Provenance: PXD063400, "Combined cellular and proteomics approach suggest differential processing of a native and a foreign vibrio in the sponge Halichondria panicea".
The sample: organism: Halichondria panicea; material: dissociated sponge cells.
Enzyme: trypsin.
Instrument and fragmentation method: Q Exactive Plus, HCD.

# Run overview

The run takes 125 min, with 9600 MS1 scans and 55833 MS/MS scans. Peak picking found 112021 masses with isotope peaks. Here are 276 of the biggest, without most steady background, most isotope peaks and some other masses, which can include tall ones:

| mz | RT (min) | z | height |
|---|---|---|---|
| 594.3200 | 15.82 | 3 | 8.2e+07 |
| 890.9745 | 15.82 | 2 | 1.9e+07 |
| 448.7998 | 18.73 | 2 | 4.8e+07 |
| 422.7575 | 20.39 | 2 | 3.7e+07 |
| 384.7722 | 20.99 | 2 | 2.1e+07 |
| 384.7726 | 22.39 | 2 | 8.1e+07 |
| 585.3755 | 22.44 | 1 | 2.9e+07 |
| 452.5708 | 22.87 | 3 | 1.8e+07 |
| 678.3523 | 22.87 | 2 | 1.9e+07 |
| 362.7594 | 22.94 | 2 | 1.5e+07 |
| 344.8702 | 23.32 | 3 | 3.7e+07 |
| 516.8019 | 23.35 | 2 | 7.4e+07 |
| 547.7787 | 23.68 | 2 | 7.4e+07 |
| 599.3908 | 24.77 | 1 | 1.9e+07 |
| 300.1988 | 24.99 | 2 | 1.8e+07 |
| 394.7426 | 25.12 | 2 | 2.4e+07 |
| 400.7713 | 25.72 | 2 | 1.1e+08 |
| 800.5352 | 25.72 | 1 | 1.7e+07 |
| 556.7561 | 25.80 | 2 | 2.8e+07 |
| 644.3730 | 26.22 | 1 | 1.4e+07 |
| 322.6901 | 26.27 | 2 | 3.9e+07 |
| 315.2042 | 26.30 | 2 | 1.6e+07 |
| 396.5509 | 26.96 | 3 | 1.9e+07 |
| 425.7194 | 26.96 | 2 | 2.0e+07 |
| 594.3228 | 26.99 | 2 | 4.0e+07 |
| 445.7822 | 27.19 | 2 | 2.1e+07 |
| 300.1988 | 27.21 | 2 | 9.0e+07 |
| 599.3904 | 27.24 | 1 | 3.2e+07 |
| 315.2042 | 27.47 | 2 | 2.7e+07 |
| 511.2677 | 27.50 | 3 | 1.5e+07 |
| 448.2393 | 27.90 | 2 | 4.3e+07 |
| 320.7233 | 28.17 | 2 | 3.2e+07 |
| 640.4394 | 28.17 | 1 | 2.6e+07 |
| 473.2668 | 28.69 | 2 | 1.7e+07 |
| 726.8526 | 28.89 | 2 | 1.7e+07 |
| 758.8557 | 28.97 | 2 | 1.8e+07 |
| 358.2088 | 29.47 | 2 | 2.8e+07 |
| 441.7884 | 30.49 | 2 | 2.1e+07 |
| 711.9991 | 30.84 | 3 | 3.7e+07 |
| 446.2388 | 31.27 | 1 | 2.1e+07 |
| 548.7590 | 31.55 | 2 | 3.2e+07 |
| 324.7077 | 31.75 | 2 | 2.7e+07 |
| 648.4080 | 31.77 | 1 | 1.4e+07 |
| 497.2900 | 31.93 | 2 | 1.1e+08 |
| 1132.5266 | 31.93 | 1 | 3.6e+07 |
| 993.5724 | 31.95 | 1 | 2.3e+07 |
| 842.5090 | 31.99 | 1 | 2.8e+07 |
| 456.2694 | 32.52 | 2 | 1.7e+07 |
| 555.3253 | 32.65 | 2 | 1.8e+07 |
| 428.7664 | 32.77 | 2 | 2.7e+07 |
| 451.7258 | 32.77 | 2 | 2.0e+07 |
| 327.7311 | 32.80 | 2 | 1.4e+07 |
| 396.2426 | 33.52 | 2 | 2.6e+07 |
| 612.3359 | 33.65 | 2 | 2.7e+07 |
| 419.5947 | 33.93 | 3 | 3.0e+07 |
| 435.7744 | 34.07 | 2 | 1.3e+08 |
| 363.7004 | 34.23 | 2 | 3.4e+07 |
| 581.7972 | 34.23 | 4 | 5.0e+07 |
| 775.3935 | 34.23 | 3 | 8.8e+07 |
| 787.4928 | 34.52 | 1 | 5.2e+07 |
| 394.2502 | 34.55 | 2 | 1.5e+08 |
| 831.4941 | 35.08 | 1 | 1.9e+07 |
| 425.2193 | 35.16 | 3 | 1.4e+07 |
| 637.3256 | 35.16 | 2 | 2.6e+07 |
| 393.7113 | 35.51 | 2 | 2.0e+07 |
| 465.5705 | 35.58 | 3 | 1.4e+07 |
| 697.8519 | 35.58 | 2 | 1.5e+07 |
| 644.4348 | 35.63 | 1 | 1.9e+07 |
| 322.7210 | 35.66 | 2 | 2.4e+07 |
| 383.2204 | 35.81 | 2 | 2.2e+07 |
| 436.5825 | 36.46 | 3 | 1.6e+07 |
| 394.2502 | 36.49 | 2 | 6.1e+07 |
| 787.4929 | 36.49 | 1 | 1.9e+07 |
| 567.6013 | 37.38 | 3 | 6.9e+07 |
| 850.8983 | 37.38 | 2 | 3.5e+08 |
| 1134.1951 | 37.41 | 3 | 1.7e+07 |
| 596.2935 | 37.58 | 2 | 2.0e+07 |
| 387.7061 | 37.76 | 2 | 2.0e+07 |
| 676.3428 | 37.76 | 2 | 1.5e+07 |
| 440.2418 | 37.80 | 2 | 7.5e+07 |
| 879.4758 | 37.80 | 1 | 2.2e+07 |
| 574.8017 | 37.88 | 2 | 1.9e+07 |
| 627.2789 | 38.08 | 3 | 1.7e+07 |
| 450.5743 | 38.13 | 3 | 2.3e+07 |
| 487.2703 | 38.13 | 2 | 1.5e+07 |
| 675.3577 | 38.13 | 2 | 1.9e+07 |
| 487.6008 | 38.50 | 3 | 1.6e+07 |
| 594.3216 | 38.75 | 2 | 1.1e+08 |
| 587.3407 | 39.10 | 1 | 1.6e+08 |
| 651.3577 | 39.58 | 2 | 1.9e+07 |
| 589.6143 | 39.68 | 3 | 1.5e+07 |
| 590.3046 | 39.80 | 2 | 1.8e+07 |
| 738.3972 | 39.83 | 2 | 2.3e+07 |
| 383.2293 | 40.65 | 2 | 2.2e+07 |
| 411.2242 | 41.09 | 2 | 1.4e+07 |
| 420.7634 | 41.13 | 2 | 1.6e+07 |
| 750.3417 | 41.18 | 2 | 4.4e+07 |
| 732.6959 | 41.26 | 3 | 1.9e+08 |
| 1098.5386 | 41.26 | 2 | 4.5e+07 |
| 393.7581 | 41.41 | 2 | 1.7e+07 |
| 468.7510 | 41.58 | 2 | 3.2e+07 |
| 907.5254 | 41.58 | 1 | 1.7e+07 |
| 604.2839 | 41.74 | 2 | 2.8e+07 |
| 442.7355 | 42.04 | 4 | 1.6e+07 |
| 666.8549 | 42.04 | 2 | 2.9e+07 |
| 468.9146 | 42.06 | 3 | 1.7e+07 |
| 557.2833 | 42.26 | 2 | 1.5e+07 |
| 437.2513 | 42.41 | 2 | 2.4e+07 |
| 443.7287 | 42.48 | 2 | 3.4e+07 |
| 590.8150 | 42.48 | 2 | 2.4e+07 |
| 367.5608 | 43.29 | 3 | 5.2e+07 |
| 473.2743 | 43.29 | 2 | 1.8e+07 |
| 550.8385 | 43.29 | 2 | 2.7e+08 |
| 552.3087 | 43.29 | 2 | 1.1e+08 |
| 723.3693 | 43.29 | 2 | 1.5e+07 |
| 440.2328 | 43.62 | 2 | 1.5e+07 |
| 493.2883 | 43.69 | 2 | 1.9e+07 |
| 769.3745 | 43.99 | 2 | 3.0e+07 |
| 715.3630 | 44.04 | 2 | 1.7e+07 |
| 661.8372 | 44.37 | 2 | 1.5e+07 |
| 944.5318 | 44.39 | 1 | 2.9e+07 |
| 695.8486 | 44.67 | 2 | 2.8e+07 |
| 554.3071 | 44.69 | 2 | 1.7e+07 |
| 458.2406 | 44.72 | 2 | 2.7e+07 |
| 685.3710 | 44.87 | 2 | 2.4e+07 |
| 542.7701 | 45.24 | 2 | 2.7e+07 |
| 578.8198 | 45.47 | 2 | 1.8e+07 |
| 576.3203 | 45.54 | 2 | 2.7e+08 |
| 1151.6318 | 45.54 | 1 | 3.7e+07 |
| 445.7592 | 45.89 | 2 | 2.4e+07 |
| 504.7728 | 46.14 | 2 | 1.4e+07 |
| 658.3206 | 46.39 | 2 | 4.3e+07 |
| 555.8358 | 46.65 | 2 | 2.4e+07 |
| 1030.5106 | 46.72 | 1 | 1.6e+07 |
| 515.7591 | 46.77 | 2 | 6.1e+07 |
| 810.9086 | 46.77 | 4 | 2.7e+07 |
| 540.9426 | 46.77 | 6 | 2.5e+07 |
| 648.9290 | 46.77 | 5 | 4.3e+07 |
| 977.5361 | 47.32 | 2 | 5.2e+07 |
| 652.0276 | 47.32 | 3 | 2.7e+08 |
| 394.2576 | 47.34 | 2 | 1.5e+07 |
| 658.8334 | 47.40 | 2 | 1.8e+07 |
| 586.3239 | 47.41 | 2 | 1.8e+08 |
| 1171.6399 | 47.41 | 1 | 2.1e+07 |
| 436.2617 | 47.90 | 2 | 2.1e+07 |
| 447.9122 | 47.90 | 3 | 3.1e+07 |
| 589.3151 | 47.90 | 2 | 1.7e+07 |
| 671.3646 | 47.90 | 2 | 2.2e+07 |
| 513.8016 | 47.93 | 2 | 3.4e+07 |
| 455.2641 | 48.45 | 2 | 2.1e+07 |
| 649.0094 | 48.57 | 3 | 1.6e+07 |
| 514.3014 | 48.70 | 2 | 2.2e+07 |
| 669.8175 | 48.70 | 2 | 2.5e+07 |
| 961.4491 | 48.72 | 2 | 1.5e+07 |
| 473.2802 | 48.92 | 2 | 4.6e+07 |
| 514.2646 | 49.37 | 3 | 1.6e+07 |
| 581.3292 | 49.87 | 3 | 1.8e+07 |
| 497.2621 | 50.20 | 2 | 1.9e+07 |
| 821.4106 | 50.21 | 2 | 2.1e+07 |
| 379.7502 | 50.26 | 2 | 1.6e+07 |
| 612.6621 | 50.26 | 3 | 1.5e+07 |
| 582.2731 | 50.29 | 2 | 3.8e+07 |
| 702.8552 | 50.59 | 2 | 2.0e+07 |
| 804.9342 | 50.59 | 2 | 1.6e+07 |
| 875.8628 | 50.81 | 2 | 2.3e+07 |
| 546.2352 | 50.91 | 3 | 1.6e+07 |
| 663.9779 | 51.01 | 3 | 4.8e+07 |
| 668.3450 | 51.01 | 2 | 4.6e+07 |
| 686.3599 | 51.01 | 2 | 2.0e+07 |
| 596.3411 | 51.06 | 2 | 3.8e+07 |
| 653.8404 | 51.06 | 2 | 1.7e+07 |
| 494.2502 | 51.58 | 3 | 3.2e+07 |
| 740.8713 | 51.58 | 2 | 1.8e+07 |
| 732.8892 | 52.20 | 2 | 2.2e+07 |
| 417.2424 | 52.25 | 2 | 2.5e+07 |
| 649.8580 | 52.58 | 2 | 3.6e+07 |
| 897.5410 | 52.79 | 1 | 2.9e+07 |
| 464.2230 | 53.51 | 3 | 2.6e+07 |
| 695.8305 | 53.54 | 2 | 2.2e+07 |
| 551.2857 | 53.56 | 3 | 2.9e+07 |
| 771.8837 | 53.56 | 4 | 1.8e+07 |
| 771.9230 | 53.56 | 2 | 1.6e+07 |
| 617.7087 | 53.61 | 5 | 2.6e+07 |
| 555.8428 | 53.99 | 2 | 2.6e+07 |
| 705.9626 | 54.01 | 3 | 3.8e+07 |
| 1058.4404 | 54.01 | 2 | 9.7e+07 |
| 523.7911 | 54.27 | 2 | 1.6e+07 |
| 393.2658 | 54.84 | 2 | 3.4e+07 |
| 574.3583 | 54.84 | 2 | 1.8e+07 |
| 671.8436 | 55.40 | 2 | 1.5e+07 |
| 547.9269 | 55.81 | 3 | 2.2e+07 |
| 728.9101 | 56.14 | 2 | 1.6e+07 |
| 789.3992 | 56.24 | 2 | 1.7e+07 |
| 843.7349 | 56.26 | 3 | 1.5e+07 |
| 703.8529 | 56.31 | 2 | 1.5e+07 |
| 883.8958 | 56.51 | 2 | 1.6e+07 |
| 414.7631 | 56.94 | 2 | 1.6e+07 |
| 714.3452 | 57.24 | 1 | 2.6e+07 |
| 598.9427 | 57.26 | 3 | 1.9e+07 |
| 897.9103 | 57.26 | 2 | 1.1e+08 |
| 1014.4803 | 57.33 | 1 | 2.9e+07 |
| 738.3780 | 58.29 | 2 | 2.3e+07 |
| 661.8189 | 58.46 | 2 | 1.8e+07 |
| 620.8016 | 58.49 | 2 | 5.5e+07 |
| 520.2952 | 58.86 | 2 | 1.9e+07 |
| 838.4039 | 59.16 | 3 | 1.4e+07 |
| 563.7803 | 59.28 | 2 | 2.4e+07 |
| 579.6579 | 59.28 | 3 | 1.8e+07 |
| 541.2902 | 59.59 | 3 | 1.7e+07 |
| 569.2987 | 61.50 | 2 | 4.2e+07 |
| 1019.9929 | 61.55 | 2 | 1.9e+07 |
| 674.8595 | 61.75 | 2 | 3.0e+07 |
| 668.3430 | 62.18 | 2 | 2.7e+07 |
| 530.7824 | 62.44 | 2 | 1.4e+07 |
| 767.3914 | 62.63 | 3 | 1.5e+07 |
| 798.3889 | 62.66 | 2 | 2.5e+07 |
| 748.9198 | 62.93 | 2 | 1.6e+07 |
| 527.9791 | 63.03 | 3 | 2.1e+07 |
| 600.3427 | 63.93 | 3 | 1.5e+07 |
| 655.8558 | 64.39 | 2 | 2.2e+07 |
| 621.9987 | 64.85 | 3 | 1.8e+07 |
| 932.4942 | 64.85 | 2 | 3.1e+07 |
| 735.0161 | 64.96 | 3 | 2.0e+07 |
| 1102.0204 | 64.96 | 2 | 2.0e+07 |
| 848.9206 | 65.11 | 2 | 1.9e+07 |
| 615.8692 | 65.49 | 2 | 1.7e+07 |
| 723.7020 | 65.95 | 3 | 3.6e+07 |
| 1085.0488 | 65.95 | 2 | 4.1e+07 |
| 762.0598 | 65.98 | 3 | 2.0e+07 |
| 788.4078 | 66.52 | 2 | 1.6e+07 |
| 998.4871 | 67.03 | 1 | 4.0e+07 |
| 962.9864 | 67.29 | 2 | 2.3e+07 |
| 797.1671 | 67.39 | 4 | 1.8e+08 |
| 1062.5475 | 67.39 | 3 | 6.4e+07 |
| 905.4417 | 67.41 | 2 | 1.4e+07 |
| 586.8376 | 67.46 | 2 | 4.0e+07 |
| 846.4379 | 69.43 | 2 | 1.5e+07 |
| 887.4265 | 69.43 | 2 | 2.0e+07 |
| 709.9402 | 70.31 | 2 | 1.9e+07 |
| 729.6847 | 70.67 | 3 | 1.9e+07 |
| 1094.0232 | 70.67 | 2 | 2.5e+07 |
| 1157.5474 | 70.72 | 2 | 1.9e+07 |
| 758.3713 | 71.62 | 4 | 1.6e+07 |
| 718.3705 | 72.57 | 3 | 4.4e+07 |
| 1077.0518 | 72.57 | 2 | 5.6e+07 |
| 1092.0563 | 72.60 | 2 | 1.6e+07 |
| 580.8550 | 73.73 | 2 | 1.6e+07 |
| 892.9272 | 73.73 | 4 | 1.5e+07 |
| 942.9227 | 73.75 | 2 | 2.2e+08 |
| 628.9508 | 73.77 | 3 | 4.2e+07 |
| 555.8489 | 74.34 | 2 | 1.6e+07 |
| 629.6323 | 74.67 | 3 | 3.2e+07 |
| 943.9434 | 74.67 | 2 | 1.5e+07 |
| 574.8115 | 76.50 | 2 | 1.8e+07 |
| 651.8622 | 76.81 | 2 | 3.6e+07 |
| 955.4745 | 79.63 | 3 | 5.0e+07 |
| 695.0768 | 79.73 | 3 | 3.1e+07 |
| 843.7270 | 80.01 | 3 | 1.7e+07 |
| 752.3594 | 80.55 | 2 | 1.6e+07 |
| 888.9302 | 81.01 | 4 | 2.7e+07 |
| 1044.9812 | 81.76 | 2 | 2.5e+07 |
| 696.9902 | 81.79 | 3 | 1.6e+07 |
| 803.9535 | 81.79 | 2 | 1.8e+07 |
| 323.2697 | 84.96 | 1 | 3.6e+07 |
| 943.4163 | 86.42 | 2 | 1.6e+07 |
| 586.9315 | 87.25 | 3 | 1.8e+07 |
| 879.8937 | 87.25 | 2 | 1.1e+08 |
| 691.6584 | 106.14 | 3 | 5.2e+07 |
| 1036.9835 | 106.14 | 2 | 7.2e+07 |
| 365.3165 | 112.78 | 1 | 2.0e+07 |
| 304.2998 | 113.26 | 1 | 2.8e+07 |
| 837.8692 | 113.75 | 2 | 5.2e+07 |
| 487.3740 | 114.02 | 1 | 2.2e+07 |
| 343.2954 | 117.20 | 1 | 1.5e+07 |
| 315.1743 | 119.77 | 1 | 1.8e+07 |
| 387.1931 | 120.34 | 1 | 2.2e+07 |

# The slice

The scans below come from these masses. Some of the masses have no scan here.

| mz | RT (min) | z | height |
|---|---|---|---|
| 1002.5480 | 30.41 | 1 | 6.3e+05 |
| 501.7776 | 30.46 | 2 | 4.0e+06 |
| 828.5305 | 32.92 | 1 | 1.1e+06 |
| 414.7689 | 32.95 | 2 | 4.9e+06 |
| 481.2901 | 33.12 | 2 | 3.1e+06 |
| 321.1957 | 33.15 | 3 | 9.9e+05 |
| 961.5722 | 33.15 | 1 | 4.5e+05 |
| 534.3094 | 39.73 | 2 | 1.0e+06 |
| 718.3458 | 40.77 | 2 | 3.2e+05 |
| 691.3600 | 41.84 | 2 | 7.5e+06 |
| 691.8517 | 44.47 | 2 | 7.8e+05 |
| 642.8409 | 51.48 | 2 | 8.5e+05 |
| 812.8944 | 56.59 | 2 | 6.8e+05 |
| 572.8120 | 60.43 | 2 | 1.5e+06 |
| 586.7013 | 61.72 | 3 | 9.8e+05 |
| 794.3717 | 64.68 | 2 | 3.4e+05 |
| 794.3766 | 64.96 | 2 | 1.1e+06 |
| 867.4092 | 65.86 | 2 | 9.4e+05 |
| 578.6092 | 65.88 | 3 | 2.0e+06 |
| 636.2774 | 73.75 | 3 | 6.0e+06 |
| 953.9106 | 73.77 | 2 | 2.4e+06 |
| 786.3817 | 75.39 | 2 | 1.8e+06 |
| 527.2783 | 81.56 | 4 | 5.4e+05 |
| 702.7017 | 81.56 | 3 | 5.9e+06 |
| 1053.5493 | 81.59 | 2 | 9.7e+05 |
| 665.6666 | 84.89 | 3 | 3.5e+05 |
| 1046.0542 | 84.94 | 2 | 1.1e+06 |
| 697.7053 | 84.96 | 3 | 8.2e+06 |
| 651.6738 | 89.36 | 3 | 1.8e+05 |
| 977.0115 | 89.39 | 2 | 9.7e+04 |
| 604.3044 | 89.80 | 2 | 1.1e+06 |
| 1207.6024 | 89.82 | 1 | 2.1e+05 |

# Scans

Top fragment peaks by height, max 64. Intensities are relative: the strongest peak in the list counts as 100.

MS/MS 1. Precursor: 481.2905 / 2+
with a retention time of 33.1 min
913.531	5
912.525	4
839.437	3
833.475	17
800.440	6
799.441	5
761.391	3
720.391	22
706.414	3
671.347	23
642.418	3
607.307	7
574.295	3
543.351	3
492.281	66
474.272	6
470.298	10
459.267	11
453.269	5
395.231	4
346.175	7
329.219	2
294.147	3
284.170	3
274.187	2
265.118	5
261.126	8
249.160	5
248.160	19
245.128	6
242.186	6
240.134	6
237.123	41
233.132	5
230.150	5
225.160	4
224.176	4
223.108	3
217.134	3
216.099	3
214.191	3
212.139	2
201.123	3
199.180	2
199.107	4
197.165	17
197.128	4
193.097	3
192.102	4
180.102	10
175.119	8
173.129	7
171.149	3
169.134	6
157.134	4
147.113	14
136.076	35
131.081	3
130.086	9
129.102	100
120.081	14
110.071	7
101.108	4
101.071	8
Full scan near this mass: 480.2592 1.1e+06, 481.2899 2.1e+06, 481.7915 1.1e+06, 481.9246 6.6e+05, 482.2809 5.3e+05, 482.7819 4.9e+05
Peptide matches: {"KIIDPFTK": "99%"}
Fragment annotation: [(147.113, "y1 +K"), (248.160, "y2 +T"), (395.231, "y3 +F"), (492.281, "y4 +P"), (607.307, "y5 +D"), (720.391, "y6 +I"), (833.475, "y7 +I"), (242.186, "b2 +KI"), (470.298, "b4 +ID"), (129.102, "y1-H2O"), (130.086, "y1-NH3"), (230.150, "y2-H2O"), (474.272, "y4-H2O"), (224.176, "b2-H2O"), (225.160, "b2-NH3"), (453.269, "b4-NH3"), (101.108, "a1"), (214.191, "a2"), (346.175, "int PFT"), (120.081, "Imm-F")]

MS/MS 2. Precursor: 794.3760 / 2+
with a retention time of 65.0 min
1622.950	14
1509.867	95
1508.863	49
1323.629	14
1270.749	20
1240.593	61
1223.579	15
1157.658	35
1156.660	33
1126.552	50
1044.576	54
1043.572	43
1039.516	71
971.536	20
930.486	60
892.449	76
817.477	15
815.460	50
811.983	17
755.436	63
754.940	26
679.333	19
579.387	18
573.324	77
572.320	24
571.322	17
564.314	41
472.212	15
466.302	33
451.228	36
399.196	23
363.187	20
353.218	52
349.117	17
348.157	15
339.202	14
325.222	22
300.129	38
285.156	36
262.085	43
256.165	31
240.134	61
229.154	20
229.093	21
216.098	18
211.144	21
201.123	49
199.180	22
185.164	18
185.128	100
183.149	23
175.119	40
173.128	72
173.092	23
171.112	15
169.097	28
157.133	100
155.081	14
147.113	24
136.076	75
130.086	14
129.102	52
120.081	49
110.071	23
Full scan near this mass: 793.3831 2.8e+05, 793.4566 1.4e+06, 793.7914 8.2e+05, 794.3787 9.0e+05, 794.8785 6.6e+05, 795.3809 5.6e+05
Peptide matches: unidentified

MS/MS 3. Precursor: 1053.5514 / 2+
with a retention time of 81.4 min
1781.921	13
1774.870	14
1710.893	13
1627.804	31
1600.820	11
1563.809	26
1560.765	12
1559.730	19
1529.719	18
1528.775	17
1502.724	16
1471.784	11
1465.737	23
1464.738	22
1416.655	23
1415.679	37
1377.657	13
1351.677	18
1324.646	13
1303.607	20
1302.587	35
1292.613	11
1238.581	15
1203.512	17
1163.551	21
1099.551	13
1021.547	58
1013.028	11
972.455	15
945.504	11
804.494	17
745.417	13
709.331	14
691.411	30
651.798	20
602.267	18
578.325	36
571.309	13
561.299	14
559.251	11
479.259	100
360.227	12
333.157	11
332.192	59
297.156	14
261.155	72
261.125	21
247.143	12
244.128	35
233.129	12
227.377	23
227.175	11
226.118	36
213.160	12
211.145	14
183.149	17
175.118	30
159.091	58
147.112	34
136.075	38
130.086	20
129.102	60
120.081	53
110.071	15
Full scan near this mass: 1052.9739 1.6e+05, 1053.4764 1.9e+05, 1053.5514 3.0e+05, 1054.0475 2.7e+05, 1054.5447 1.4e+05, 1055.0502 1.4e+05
Peptide matches: {"M[+15.9949]LQEDELRDAVVLVFANK": "90%"}
Fragment annotation: [(147.112, "y1 +K"), (261.155, "y2 +N"), (332.192, "y3 +A"), (479.259, "y4 +F"), (578.325, "y5 +V"), (691.411, "y6 +L"), (261.125, "b2 +M[+15.9949]L"), (1415.679, "b12"), (1528.775, "b13 +L"), (129.102, "y1-H2O"), (130.086, "y1-NH3"), (244.128, "y2-NH3"), (561.299, "y5-NH3"), (1351.677, "b12-CH4SO"), (1710.893, "b15-CH4SO"), (233.129, "a2"), (1021.547, "parent-CH4SO^2+"), (333.157, "int FAN"), (360.227, "int LVF"), (120.081, "Imm-F")]

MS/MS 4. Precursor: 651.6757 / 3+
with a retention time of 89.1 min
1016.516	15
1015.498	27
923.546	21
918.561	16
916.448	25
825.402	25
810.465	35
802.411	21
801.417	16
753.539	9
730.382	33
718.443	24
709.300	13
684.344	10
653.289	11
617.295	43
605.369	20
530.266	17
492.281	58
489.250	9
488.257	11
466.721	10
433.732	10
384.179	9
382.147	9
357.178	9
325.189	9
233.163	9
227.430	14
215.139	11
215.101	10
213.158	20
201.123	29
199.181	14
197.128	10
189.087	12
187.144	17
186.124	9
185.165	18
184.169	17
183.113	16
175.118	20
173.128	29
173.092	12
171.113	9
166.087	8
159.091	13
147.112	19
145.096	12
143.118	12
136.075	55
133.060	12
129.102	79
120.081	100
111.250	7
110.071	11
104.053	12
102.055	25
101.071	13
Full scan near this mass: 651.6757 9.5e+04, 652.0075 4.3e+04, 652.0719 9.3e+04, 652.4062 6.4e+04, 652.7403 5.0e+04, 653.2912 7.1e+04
Peptide matches: {"TGENPVQVLVDAISNSGPR": "90%"}
Fragment annotation: [(175.118, "y1 +R"), (530.266, "y5"), (617.295, "y6 +S"), (730.382, "y7 +I"), (801.417, "y8 +A"), (916.448, "y9 +D"), (1015.498, "y10 +V"), (825.402, "b8"), (357.178, "y7-NH3^2+"), (709.300, "b7-NH3"), (101.071, "Imm-Q"), (102.055, "Imm-E")]

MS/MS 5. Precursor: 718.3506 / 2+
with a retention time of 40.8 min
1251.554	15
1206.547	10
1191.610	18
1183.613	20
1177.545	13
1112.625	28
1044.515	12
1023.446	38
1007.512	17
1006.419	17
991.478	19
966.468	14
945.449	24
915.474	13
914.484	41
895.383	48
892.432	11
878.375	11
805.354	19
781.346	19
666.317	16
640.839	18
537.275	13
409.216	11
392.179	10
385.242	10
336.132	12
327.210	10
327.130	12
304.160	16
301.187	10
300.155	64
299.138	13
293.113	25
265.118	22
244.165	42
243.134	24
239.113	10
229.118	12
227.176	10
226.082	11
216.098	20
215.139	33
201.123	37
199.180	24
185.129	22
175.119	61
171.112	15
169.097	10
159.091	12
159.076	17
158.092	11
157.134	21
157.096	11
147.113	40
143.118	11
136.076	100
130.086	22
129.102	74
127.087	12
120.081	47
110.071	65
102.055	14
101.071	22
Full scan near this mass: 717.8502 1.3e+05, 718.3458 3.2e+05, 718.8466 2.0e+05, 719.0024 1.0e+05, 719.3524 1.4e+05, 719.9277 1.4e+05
Peptide matches: {"LADLQNDEQSFR": "90%"}
Fragment annotation: [(175.119, "y1 +R"), (409.216, "y3 +SF"), (537.275, "y4 +Q"), (666.317, "y5 +E"), (781.346, "y6 +D"), (895.383, "y7 +N"), (1023.446, "y8 +Q"), (1251.554, "y10 +DL"), (185.129, "b2 +LA"), (300.155, "b3 +D"), (158.092, "y1-NH3"), (1006.419, "y8-NH3"), (157.134, "a2"), (101.071, "Imm-Q"), (102.055, "Imm-E"), (120.081, "Imm-F")]

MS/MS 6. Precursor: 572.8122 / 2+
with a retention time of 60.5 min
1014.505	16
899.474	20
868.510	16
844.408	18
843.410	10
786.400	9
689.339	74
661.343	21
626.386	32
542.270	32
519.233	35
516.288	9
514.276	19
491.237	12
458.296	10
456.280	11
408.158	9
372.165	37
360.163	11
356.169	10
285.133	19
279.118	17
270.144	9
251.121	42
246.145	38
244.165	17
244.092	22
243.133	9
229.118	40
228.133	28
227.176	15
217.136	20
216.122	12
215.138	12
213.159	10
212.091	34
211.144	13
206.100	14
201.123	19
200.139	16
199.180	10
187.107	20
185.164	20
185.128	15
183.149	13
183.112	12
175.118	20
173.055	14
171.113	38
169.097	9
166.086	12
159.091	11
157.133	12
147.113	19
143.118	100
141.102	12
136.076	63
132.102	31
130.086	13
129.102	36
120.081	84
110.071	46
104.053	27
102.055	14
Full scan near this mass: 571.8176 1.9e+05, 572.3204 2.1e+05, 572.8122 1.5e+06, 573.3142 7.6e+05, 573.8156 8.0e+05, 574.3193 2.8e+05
Peptide matches: {"AVYAHFPINL": "99%"}
Fragment annotation: [(132.102, "y1 +L"), (246.145, "y2 +N"), (456.280, "y4 +PI"), (171.113, "b2 +AV"), (542.270, "b5 +YAH"), (689.339, "b6 +F"), (899.474, "b8 +PI"), (228.133, "y2-H2O"), (229.118, "y2-NH3"), (143.118, "a2"), (514.276, "a5"), (661.343, "a6"), (356.169, "int AHF"), (372.165, "int YAH"), (519.233, "int YAHF"), (110.071, "Imm-H"), (120.081, "Imm-F"), (136.076, "Imm-Y")]

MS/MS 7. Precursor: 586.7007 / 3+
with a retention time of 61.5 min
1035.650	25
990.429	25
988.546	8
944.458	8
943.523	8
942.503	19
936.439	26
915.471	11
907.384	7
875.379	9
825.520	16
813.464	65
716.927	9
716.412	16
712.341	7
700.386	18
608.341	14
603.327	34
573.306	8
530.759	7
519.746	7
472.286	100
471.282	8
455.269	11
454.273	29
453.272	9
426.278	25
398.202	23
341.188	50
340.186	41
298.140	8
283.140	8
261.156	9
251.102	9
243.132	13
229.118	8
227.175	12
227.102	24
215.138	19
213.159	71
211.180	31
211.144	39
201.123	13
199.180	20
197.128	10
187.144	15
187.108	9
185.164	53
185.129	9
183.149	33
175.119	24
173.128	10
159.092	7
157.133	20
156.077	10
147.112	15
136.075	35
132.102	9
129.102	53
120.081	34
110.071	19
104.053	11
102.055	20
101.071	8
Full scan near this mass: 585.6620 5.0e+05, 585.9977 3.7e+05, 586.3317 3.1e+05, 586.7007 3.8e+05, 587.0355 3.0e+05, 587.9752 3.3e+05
Peptide matches: {"VLLPN[+0.9840]GKPIPAVLLANK": "70%"}
Fragment annotation: [(147.112, "y1 +K"), (261.156, "y2 +N"), (825.520, "y8"), (1035.650, "y10 +PI"), (716.927, "y14^2+"), (213.159, "b2 +VL"), (129.102, "y1-H2O"), (185.164, "a2")]

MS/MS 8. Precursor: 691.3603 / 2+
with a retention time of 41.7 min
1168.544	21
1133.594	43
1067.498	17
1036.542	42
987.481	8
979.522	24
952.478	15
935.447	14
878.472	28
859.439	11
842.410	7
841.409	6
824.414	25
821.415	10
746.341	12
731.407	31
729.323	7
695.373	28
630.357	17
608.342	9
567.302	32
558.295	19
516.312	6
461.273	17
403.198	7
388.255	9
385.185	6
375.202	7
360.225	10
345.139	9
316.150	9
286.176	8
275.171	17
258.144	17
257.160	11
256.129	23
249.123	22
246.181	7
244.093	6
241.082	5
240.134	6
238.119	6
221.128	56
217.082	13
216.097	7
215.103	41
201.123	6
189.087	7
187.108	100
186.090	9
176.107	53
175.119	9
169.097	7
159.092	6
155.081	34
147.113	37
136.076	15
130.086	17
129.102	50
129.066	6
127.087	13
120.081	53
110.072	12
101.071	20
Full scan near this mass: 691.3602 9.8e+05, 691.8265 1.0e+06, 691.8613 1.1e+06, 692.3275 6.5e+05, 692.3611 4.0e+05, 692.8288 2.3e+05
Peptide matches: {"FTPGTFTNQIQK": "99%"}
Fragment annotation: [(147.113, "y1 +K"), (275.171, "y2 +Q"), (388.255, "y3 +I"), (516.312, "y4 +Q"), (630.357, "y5 +N"), (731.407, "y6 +T"), (878.472, "y7 +F"), (979.522, "y8 +T"), (1036.542, "y9 +G"), (1133.594, "y10 +P"), (567.302, "y10^2+"), (249.123, "b2 +FT"), (403.198, "b4 +PG"), (129.102, "y1-H2O"), (130.086, "y1-NH3"), (257.160, "y2-H2O"), (258.144, "y2-NH3"), (558.295, "y10-H2O^2+"), (385.185, "b4-H2O"), (221.128, "a2"), (375.202, "a4"), (127.087, "int PG-CO"), (155.081, "int PG"), (216.097, "int TN"), (238.119, "int TPG-H2O"), (256.129, "int TPG"), (101.071, "Imm-Q"), (120.081, "Imm-F")]

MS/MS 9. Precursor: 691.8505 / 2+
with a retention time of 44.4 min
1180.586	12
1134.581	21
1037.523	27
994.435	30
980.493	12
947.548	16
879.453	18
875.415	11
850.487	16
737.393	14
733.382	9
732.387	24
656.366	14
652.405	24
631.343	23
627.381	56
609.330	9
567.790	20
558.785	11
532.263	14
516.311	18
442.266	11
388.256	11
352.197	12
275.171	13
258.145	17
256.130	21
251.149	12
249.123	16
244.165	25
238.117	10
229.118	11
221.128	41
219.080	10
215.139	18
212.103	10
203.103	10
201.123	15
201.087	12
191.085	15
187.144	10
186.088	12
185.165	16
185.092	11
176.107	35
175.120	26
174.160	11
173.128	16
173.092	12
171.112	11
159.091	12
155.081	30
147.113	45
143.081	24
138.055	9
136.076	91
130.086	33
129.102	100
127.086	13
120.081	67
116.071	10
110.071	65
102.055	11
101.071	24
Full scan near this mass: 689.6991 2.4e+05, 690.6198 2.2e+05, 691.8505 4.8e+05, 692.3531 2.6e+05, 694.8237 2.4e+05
Against scan 8, the neutral mass is about 0.98 Da heavier. Shared peaks include that scan's b2, y1, y2, y3 and y4. Moved by the same mass: that scan's y5 to 631.343, y6 to 732.387, y7 to 879.453, y8 to 980.493, y9 to 1037.523.
Peptide matches: {"FTPGTFTN[+0.9840]QIQK": "98%"}
Fragment annotation: [(147.113, "y1 +K"), (275.171, "y2 +Q"), (388.256, "y3 +I"), (516.311, "y4 +Q"), (631.343, "y5 +N[+0.9840]"), (732.387, "y6 +T"), (879.453, "y7 +F"), (980.493, "y8 +T"), (1037.523, "y9 +G"), (1134.581, "y10 +P"), (567.790, "y10^2+"), (249.123, "b2 +FT"), (129.102, "y1-H2O"), (130.086, "y1-NH3"), (258.145, "y2-NH3"), (558.785, "y10-H2O^2+"), (221.128, "a2"), (238.117, "int TPG-H2O"), (256.130, "int TPG"), (101.071, "Imm-Q"), (120.081, "Imm-F")]

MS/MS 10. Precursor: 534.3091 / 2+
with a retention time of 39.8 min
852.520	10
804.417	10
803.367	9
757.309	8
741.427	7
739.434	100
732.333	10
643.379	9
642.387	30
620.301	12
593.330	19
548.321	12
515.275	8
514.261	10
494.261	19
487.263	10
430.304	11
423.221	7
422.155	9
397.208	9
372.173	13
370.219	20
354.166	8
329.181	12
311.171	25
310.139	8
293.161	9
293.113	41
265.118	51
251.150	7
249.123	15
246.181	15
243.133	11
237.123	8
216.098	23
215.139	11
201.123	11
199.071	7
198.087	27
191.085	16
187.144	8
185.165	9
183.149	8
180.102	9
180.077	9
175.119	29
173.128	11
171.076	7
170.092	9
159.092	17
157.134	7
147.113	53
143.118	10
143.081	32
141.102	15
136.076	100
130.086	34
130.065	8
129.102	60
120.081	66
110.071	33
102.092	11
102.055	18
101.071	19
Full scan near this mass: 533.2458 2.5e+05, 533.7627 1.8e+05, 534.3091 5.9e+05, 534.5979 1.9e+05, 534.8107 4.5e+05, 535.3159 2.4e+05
Peptide matches: {"QSLPPDLAVK": "95%"}
Fragment annotation: [(147.113, "y1 +K"), (246.181, "y2 +V"), (430.304, "y4 +LA"), (642.387, "y6 +PD"), (739.434, "y7 +P"), (370.219, "y7^2+"), (852.520, "y8 +L"), (216.098, "b2 +QS"), (329.181, "b3 +L"), (129.102, "y1-H2O"), (130.086, "y1-NH3"), (198.087, "b2-H2O"), (199.071, "b2-NH3"), (311.171, "b3-H2O"), (620.301, "b6-H2O"), (804.417, "b8-H2O"), (101.071, "a1"), (310.139, "int PPD"), (397.208, "int PDLA"), (423.221, "int LPPD"), (494.261, "int PPDLA"), (593.330, "int PPDLAV")]

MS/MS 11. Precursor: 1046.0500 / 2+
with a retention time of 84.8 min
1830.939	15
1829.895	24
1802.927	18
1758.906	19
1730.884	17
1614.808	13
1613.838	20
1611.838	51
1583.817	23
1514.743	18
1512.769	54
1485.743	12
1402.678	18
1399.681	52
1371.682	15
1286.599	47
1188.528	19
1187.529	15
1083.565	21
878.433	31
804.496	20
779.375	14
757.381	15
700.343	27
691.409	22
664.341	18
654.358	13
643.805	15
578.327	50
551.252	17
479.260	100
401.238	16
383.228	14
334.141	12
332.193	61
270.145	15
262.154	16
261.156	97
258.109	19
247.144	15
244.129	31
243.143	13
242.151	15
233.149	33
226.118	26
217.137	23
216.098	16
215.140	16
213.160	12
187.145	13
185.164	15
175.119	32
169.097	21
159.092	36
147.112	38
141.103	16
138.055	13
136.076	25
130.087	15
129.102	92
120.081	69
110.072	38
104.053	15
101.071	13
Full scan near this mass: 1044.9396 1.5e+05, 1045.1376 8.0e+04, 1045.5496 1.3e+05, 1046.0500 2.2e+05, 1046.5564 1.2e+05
Peptide matches: {"MLQEDELRDAVVLVFANK selected as M+1": "90%"}
Fragment annotation: [(147.112, "y1 +K"), (261.156, "y2 +N"), (332.193, "y3 +A"), (479.260, "y4 +F"), (578.327, "y5 +V"), (691.409, "y6 +L"), (1399.681, "b12"), (700.343, "b12^2+"), (1512.769, "b13 +L"), (1611.838, "b14 +V"), (1758.906, "b15 +F"), (129.102, "y1-H2O"), (130.087, "y1-NH3"), (243.143, "y2-H2O"), (244.129, "y2-NH3"), (217.137, "a2"), (1371.682, "a12"), (185.164, "int VL-CO"), (213.160, "int VL"), (242.151, "int LQ"), (247.144, "int VF"), (258.109, "int QE"), (101.071, "Imm-Q"), (104.053, "Imm-M"), (120.081, "Imm-F")]

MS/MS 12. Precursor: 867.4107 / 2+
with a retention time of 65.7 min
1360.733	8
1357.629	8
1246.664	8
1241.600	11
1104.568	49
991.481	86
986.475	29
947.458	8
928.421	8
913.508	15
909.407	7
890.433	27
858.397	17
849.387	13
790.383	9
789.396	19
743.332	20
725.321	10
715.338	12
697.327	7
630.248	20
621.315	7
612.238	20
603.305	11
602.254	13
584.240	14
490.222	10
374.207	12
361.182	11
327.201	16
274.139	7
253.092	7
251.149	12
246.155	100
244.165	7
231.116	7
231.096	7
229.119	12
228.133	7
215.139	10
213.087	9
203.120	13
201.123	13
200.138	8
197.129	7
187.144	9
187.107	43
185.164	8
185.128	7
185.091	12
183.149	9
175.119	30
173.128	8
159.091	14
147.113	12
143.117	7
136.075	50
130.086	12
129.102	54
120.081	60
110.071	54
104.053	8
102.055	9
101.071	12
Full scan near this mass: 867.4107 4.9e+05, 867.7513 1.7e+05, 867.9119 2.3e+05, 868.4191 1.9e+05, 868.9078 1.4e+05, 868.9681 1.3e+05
Peptide matches: {"ETFDHLTTWLEDAR": "99%"}
Fragment annotation: [(175.119, "y1 +R"), (246.155, "y2 +A"), (361.182, "y3 +D"), (490.222, "y4 +E"), (603.305, "y5 +L"), (789.396, "y6 +W"), (890.433, "y7 +T"), (991.481, "y8 +T"), (1104.568, "y9 +L"), (621.315, "y10^2+ +H"), (231.096, "b2 +ET"), (630.248, "b5 +FDH"), (743.332, "b6 +L"), (213.087, "b2-H2O"), (612.238, "b5-H2O"), (725.321, "b6-H2O"), (102.055, "a1"), (602.254, "a5"), (715.338, "a6"), (858.397, "parent-H2O^2+"), (187.144, "int LT-CO"), (197.129, "int LT-H2O"), (215.139, "int LT"), (251.149, "int HL"), (253.092, "int DH"), (110.071, "Imm-H"), (120.081, "Imm-F"), (159.091, "Imm-W")]

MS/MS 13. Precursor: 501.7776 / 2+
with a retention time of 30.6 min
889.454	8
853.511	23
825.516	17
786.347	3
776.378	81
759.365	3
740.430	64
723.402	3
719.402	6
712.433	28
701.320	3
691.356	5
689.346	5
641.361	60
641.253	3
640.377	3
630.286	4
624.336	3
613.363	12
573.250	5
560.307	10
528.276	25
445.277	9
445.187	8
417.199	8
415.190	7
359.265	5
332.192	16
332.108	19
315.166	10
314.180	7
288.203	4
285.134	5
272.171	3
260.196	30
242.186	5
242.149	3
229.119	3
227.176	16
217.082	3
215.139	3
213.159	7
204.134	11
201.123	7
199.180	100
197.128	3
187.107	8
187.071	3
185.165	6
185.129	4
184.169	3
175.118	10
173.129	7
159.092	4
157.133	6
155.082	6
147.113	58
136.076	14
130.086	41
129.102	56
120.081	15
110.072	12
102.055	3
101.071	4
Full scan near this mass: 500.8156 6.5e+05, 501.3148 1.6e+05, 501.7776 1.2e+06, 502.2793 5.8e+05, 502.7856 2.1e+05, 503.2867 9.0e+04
Peptide matches: {"LISEDIQGK": "99%"}
Fragment annotation: [(147.113, "y1 +K"), (204.134, "y2 +G"), (332.192, "y3 +Q"), (445.277, "y4 +I"), (560.307, "y5 +D"), (689.346, "y6 +E"), (776.378, "y7 +S"), (889.454, "y8 +I"), (227.176, "b2 +LI"), (129.102, "y1-H2O"), (130.086, "y1-NH3"), (187.107, "y2-NH3"), (314.180, "y3-H2O"), (315.166, "y3-NH3"), (199.180, "a2"), (173.129, "int IS-CO"), (201.123, "int IS"), (217.082, "int SE"), (229.119, "int DI"), (242.149, "int IQ"), (332.108, "int SED"), (101.071, "Imm-Q"), (102.055, "Imm-E")]

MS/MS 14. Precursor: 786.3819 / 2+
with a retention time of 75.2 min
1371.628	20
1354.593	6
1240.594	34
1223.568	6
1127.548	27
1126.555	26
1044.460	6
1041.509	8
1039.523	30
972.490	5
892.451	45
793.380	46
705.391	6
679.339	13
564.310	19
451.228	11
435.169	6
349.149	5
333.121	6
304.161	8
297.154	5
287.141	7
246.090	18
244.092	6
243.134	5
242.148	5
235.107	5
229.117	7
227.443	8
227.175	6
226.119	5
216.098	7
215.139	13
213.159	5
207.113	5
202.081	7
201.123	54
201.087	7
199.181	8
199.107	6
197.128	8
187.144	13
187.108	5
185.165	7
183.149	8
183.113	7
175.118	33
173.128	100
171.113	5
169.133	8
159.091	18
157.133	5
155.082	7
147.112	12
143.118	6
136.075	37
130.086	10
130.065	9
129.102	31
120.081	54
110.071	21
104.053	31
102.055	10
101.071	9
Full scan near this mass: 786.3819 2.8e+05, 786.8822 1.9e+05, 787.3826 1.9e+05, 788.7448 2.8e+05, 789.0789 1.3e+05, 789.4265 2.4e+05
Peptide matches: unknown

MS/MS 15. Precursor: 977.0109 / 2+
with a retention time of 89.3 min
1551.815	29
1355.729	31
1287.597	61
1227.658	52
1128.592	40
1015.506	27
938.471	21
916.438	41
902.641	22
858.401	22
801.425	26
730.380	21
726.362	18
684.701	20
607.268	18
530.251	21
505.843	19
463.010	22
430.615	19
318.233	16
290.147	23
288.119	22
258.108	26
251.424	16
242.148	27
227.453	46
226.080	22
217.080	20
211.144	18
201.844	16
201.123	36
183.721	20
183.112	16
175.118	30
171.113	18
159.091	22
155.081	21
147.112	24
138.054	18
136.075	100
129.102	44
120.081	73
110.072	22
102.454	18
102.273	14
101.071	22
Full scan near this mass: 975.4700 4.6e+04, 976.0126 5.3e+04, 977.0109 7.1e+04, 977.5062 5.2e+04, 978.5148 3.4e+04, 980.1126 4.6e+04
The same neutral mass as scan 4, at another charge and at about the same time. Recurring here: scan 4's y1, y7, y8, y9 and y10.
Peptide matches: {"TGENPVQVLVDAISNSGPR": "99%"}
Fragment annotation: [(175.118, "y1 +R"), (730.380, "y7"), (801.425, "y8 +A"), (916.438, "y9 +D"), (1015.506, "y10 +V"), (1128.592, "y11 +L"), (1227.658, "y12 +V"), (1355.729, "y13 +Q"), (1551.815, "y15 +PV"), (288.119, "b3 +TGE"), (938.471, "b9"), (101.071, "Imm-Q")]

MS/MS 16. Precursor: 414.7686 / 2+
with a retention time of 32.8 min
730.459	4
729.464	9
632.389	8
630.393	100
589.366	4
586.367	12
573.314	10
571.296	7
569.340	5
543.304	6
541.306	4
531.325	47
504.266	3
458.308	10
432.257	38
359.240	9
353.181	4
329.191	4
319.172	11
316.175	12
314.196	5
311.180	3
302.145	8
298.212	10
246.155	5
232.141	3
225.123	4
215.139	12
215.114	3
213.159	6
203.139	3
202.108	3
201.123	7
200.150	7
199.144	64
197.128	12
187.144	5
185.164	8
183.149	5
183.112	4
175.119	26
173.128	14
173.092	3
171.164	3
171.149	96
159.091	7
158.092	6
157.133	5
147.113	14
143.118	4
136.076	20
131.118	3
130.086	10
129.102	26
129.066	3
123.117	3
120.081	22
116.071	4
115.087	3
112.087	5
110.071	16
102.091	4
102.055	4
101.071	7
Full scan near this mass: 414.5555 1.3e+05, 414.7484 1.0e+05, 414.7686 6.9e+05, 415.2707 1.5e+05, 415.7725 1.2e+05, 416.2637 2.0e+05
Peptide matches: {"VVVVLSGR": "99%"}
Fragment annotation: [(175.119, "y1 +R"), (232.141, "y2 +G"), (319.172, "y3 +S"), (432.257, "y4 +L"), (531.325, "y5 +V"), (630.393, "y6 +V"), (729.464, "y7 +V"), (199.144, "b2 +VV"), (298.212, "b3 +V"), (158.092, "y1-NH3"), (215.114, "y2-NH3"), (302.145, "y3-NH3"), (171.149, "a2"), (173.128, "int LS-CO"), (183.112, "int LS-H2O"), (185.164, "int VL-CO"), (201.123, "int LS"), (213.159, "int VL"), (112.087, "Imm-R-NH3"), (200.150, "b2 M+1")]

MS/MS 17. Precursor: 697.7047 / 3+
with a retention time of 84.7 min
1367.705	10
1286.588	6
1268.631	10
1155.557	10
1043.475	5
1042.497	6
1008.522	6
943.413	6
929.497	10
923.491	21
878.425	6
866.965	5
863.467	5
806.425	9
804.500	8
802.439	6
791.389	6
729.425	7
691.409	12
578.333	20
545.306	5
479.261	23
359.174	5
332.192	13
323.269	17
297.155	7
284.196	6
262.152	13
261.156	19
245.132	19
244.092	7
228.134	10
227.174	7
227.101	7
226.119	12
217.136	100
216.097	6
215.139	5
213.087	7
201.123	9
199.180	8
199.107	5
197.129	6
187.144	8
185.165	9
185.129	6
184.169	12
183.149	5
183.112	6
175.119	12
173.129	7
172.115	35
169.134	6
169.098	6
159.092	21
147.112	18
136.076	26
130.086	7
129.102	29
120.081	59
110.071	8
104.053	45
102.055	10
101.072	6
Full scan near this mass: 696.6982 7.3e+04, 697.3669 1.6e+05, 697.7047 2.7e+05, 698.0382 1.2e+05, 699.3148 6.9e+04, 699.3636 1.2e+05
Peptide matches: {"MLQEDELRDAVVLVFANK selected as M+1": "90%"}
Fragment annotation: [(147.112, "y1 +K"), (261.156, "y2 +N"), (332.192, "y3 +A"), (479.261, "y4 +F"), (578.333, "y5 +V"), (691.409, "y6 +L"), (923.491, "y16^2+"), (245.132, "b2 +ML"), (806.425, "b14^2+"), (129.102, "y1-H2O"), (130.086, "y1-NH3"), (217.136, "a2"), (101.072, "Imm-Q"), (102.055, "Imm-E"), (104.053, "Imm-M"), (120.081, "Imm-F")]

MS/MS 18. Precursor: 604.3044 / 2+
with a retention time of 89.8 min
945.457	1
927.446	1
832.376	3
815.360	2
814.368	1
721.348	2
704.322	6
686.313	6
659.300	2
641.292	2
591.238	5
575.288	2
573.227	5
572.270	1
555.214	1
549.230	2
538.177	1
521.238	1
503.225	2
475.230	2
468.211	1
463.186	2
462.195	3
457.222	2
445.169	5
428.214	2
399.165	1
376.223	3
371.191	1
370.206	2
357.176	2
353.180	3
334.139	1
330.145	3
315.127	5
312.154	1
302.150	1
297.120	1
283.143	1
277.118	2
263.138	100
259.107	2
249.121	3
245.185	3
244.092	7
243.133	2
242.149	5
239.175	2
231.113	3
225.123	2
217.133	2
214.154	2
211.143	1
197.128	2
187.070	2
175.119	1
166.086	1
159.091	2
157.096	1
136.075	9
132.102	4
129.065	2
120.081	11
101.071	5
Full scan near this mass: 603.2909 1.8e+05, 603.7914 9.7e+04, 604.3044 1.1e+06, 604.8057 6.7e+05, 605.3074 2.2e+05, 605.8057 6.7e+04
Peptide matches: {"EFADQLQIPF": "99%"}
Fragment annotation: [(166.086, "y1 +F"), (263.138, "y2 +P"), (376.223, "y3 +I"), (277.118, "b2 +EF"), (463.186, "b4 +AD"), (591.238, "b5 +Q"), (704.322, "b6 +L"), (832.376, "b7 +Q"), (945.457, "b8 +I"), (259.107, "b2-H2O"), (330.145, "b3-H2O"), (445.169, "b4-H2O"), (573.227, "b5-H2O"), (686.313, "b6-H2O"), (814.368, "b7-H2O"), (815.360, "b7-NH3"), (927.446, "b8-H2O"), (249.121, "a2"), (187.070, "int AD"), (211.143, "int IP"), (214.154, "int QL-CO"), (242.149, "int QL"), (244.092, "int DQ"), (315.127, "int ADQ"), (334.139, "int FAD"), (357.176, "int DQL"), (370.206, "int QLQ"), (428.214, "int ADQL"), (462.195, "int FADQ"), (101.071, "Imm-Q"), (120.081, "Imm-F")]

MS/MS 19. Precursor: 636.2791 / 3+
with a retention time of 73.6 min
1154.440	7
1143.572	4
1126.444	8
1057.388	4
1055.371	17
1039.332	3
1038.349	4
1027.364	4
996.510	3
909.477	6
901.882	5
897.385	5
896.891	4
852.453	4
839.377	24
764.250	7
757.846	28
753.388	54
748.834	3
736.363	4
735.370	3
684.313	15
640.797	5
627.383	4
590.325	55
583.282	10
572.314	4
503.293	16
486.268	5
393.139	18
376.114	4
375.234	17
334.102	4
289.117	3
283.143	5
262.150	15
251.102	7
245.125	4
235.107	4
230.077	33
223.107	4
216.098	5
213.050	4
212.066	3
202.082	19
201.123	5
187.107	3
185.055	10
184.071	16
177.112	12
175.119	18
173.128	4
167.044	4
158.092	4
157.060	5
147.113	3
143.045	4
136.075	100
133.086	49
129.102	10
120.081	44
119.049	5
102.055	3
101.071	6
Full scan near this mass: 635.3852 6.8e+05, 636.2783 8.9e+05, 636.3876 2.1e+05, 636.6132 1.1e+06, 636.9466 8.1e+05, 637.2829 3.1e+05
Peptide matches: {"NDYFSDFSGVYSQISR plus a sodium ion in place of a proton (+21.982 Da), site not determined": "90%"}
Fragment annotation: [(175.119, "y1 +R"), (262.150, "y2 +S"), (375.234, "y3 +I"), (503.293, "y4 +Q"), (590.325, "y5 +S"), (753.388, "y6 +Y"), (852.453, "y7 +V"), (909.477, "y8 +G"), (996.510, "y9 +S"), (1143.572, "y10 +F"), (640.797, "y11^2+ +D[+21.9819]"), (684.313, "y12^2+ +S"), (757.846, "y13^2+ +F"), (839.377, "y14^2+ +Y"), (896.891, "y15^2+ +D"), (230.077, "b2 +ND"), (393.139, "b3 +Y"), (764.250, "b6 +FSD[+21.9819]"), (1055.371, "b9 +FSG"), (1154.440, "b10 +V"), (158.092, "y1-NH3"), (245.125, "y2-NH3"), (486.268, "y4-NH3"), (572.314, "y5-H2O"), (735.370, "y6-H2O"), (736.363, "y6-NH3"), (748.834, "y13-H2O^2+"), (212.066, "b2-H2O"), (213.050, "b2-NH3"), (376.114, "b3-NH3"), (1038.349, "b9-NH3"), (202.082, "a2"), (1126.444, "a10"), (173.128, "int IS-CO"), (201.123, "int IS"), (216.098, "int SQ"), (223.107, "int YS-CO"), (235.107, "int FS"), (251.102, "int YS"), (101.071, "Imm-Q"), (120.081, "Imm-F"), (136.075, "Imm-Y")]

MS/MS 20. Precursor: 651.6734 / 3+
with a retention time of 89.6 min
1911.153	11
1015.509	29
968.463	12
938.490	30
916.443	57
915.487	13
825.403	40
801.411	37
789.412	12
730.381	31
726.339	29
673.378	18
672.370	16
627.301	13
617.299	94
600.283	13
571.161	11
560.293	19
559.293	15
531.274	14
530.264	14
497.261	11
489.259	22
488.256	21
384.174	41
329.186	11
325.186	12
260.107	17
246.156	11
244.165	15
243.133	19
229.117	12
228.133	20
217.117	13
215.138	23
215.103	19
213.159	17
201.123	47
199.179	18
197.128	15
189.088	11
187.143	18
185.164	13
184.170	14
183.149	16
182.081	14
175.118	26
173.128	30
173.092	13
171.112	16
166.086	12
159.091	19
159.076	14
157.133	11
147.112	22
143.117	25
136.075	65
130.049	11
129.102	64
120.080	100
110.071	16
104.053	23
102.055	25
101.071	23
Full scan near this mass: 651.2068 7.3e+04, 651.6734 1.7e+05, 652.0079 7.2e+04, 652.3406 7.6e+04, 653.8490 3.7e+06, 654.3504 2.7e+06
The same precursor as scan 4 and at about the same time. Shared peaks include scan 4's b8, y1, y5, y6, y7, y8, y9 and y10.
Peptide matches: {"TGENPVQVLVDAISNSGPR": "99%"}
Fragment annotation: [(175.118, "y1 +R"), (530.264, "y5"), (617.299, "y6 +S"), (730.381, "y7 +I"), (801.411, "y8 +A"), (916.443, "y9 +D"), (1015.509, "y10 +V"), (159.076, "b2 +TG"), (726.339, "b7"), (825.403, "b8 +V"), (938.490, "b9 +L"), (325.186, "int PVQ"), (101.071, "Imm-Q"), (102.055, "Imm-E")]

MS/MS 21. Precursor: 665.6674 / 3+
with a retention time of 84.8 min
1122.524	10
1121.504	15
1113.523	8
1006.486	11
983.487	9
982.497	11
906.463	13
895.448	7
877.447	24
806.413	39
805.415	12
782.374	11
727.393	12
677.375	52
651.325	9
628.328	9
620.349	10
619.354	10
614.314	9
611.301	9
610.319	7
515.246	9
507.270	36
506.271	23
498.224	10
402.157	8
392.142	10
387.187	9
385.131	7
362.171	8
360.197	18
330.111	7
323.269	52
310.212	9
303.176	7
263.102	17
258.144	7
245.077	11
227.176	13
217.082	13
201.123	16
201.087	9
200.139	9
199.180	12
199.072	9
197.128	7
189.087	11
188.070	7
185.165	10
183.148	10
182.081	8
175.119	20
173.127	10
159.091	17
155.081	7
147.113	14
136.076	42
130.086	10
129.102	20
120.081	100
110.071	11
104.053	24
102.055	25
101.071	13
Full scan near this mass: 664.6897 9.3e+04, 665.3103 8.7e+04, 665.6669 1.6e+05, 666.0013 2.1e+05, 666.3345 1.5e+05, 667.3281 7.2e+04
Peptide matches: unidentified

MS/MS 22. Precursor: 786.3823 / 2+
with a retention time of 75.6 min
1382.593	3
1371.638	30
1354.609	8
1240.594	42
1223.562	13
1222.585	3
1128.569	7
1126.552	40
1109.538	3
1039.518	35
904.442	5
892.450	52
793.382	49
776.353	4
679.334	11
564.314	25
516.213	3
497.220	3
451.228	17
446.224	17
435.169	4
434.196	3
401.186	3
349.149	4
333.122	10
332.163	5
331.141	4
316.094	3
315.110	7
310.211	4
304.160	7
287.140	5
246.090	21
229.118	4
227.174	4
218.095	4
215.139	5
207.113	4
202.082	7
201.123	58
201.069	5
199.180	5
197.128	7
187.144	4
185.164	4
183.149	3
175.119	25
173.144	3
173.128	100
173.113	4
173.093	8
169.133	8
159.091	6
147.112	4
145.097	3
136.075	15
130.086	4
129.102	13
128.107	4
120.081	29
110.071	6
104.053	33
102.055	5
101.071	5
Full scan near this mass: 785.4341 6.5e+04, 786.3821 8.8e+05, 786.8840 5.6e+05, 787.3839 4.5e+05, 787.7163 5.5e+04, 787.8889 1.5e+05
Peptide matches: no confident match

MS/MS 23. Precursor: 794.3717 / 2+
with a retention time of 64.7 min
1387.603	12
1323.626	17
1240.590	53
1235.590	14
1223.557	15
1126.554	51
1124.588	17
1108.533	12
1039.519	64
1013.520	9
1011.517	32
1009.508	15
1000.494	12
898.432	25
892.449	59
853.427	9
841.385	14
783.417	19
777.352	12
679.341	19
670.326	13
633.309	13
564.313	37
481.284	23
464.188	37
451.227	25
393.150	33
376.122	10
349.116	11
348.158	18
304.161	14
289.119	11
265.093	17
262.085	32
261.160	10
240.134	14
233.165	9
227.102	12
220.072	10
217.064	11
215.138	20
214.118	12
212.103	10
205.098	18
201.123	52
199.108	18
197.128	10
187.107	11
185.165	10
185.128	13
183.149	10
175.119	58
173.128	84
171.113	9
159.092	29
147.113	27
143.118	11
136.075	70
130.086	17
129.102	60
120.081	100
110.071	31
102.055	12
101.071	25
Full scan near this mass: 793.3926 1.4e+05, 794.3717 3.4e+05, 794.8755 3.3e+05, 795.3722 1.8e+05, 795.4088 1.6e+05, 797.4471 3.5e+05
Peptide matches: no peptide assigned

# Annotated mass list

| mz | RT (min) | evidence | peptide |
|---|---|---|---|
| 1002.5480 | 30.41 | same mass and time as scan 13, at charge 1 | LISEDIQGK |
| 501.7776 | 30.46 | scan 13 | LISEDIQGK |
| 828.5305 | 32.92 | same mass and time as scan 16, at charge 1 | VVVVLSGR |
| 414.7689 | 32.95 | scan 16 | VVVVLSGR |
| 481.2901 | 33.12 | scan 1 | KIIDPFTK |
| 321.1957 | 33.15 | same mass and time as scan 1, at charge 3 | KIIDPFTK |
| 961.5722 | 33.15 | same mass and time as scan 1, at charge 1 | KIIDPFTK |
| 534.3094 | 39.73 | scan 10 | QSLPPDLAVK |
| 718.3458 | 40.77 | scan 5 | LADLQNDEQSFR |
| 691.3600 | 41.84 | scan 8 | FTPGTFTNQIQK |
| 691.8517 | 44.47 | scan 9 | FTPGTFTN[+0.9840]QIQK |
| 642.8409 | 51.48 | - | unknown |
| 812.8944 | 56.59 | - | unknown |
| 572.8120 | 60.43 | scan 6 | AVYAHFPINL |
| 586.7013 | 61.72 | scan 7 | VLLPN[+0.9840]GKPIPAVLLANK (uncertain) |
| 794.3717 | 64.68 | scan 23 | unknown |
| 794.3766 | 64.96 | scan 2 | unknown |
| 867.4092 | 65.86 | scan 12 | ETFDHLTTWLEDAR |
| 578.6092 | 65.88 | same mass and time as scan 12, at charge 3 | ETFDHLTTWLEDAR |
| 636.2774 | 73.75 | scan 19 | NDYFSDFSGVYSQISR with a sodium ion in place of a proton (+21.982 Da) (unlocalised) |
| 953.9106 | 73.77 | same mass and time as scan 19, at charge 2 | NDYFSDFSGVYSQISR, carrying a sodium ion in place of a proton (+21.982 Da) at an undetermined site |
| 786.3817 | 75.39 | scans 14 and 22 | unknown |
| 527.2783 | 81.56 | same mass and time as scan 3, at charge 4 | M[+15.9949]LQEDELRDAVVLVFANK |
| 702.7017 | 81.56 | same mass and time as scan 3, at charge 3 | M[+15.9949]LQEDELRDAVVLVFANK |
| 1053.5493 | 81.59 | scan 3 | M[+15.9949]LQEDELRDAVVLVFANK |
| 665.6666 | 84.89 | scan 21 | unknown |
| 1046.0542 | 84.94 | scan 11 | MLQEDELRDAVVLVFANK selected as M+1 |
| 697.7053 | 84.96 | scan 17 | MLQEDELRDAVVLVFANK selected as M+1 |
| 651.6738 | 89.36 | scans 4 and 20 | TGENPVQVLVDAISNSGPR |
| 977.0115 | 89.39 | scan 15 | TGENPVQVLVDAISNSGPR |
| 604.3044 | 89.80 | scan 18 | EFADQLQIPF |
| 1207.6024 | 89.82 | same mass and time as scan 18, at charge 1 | EFADQLQIPF |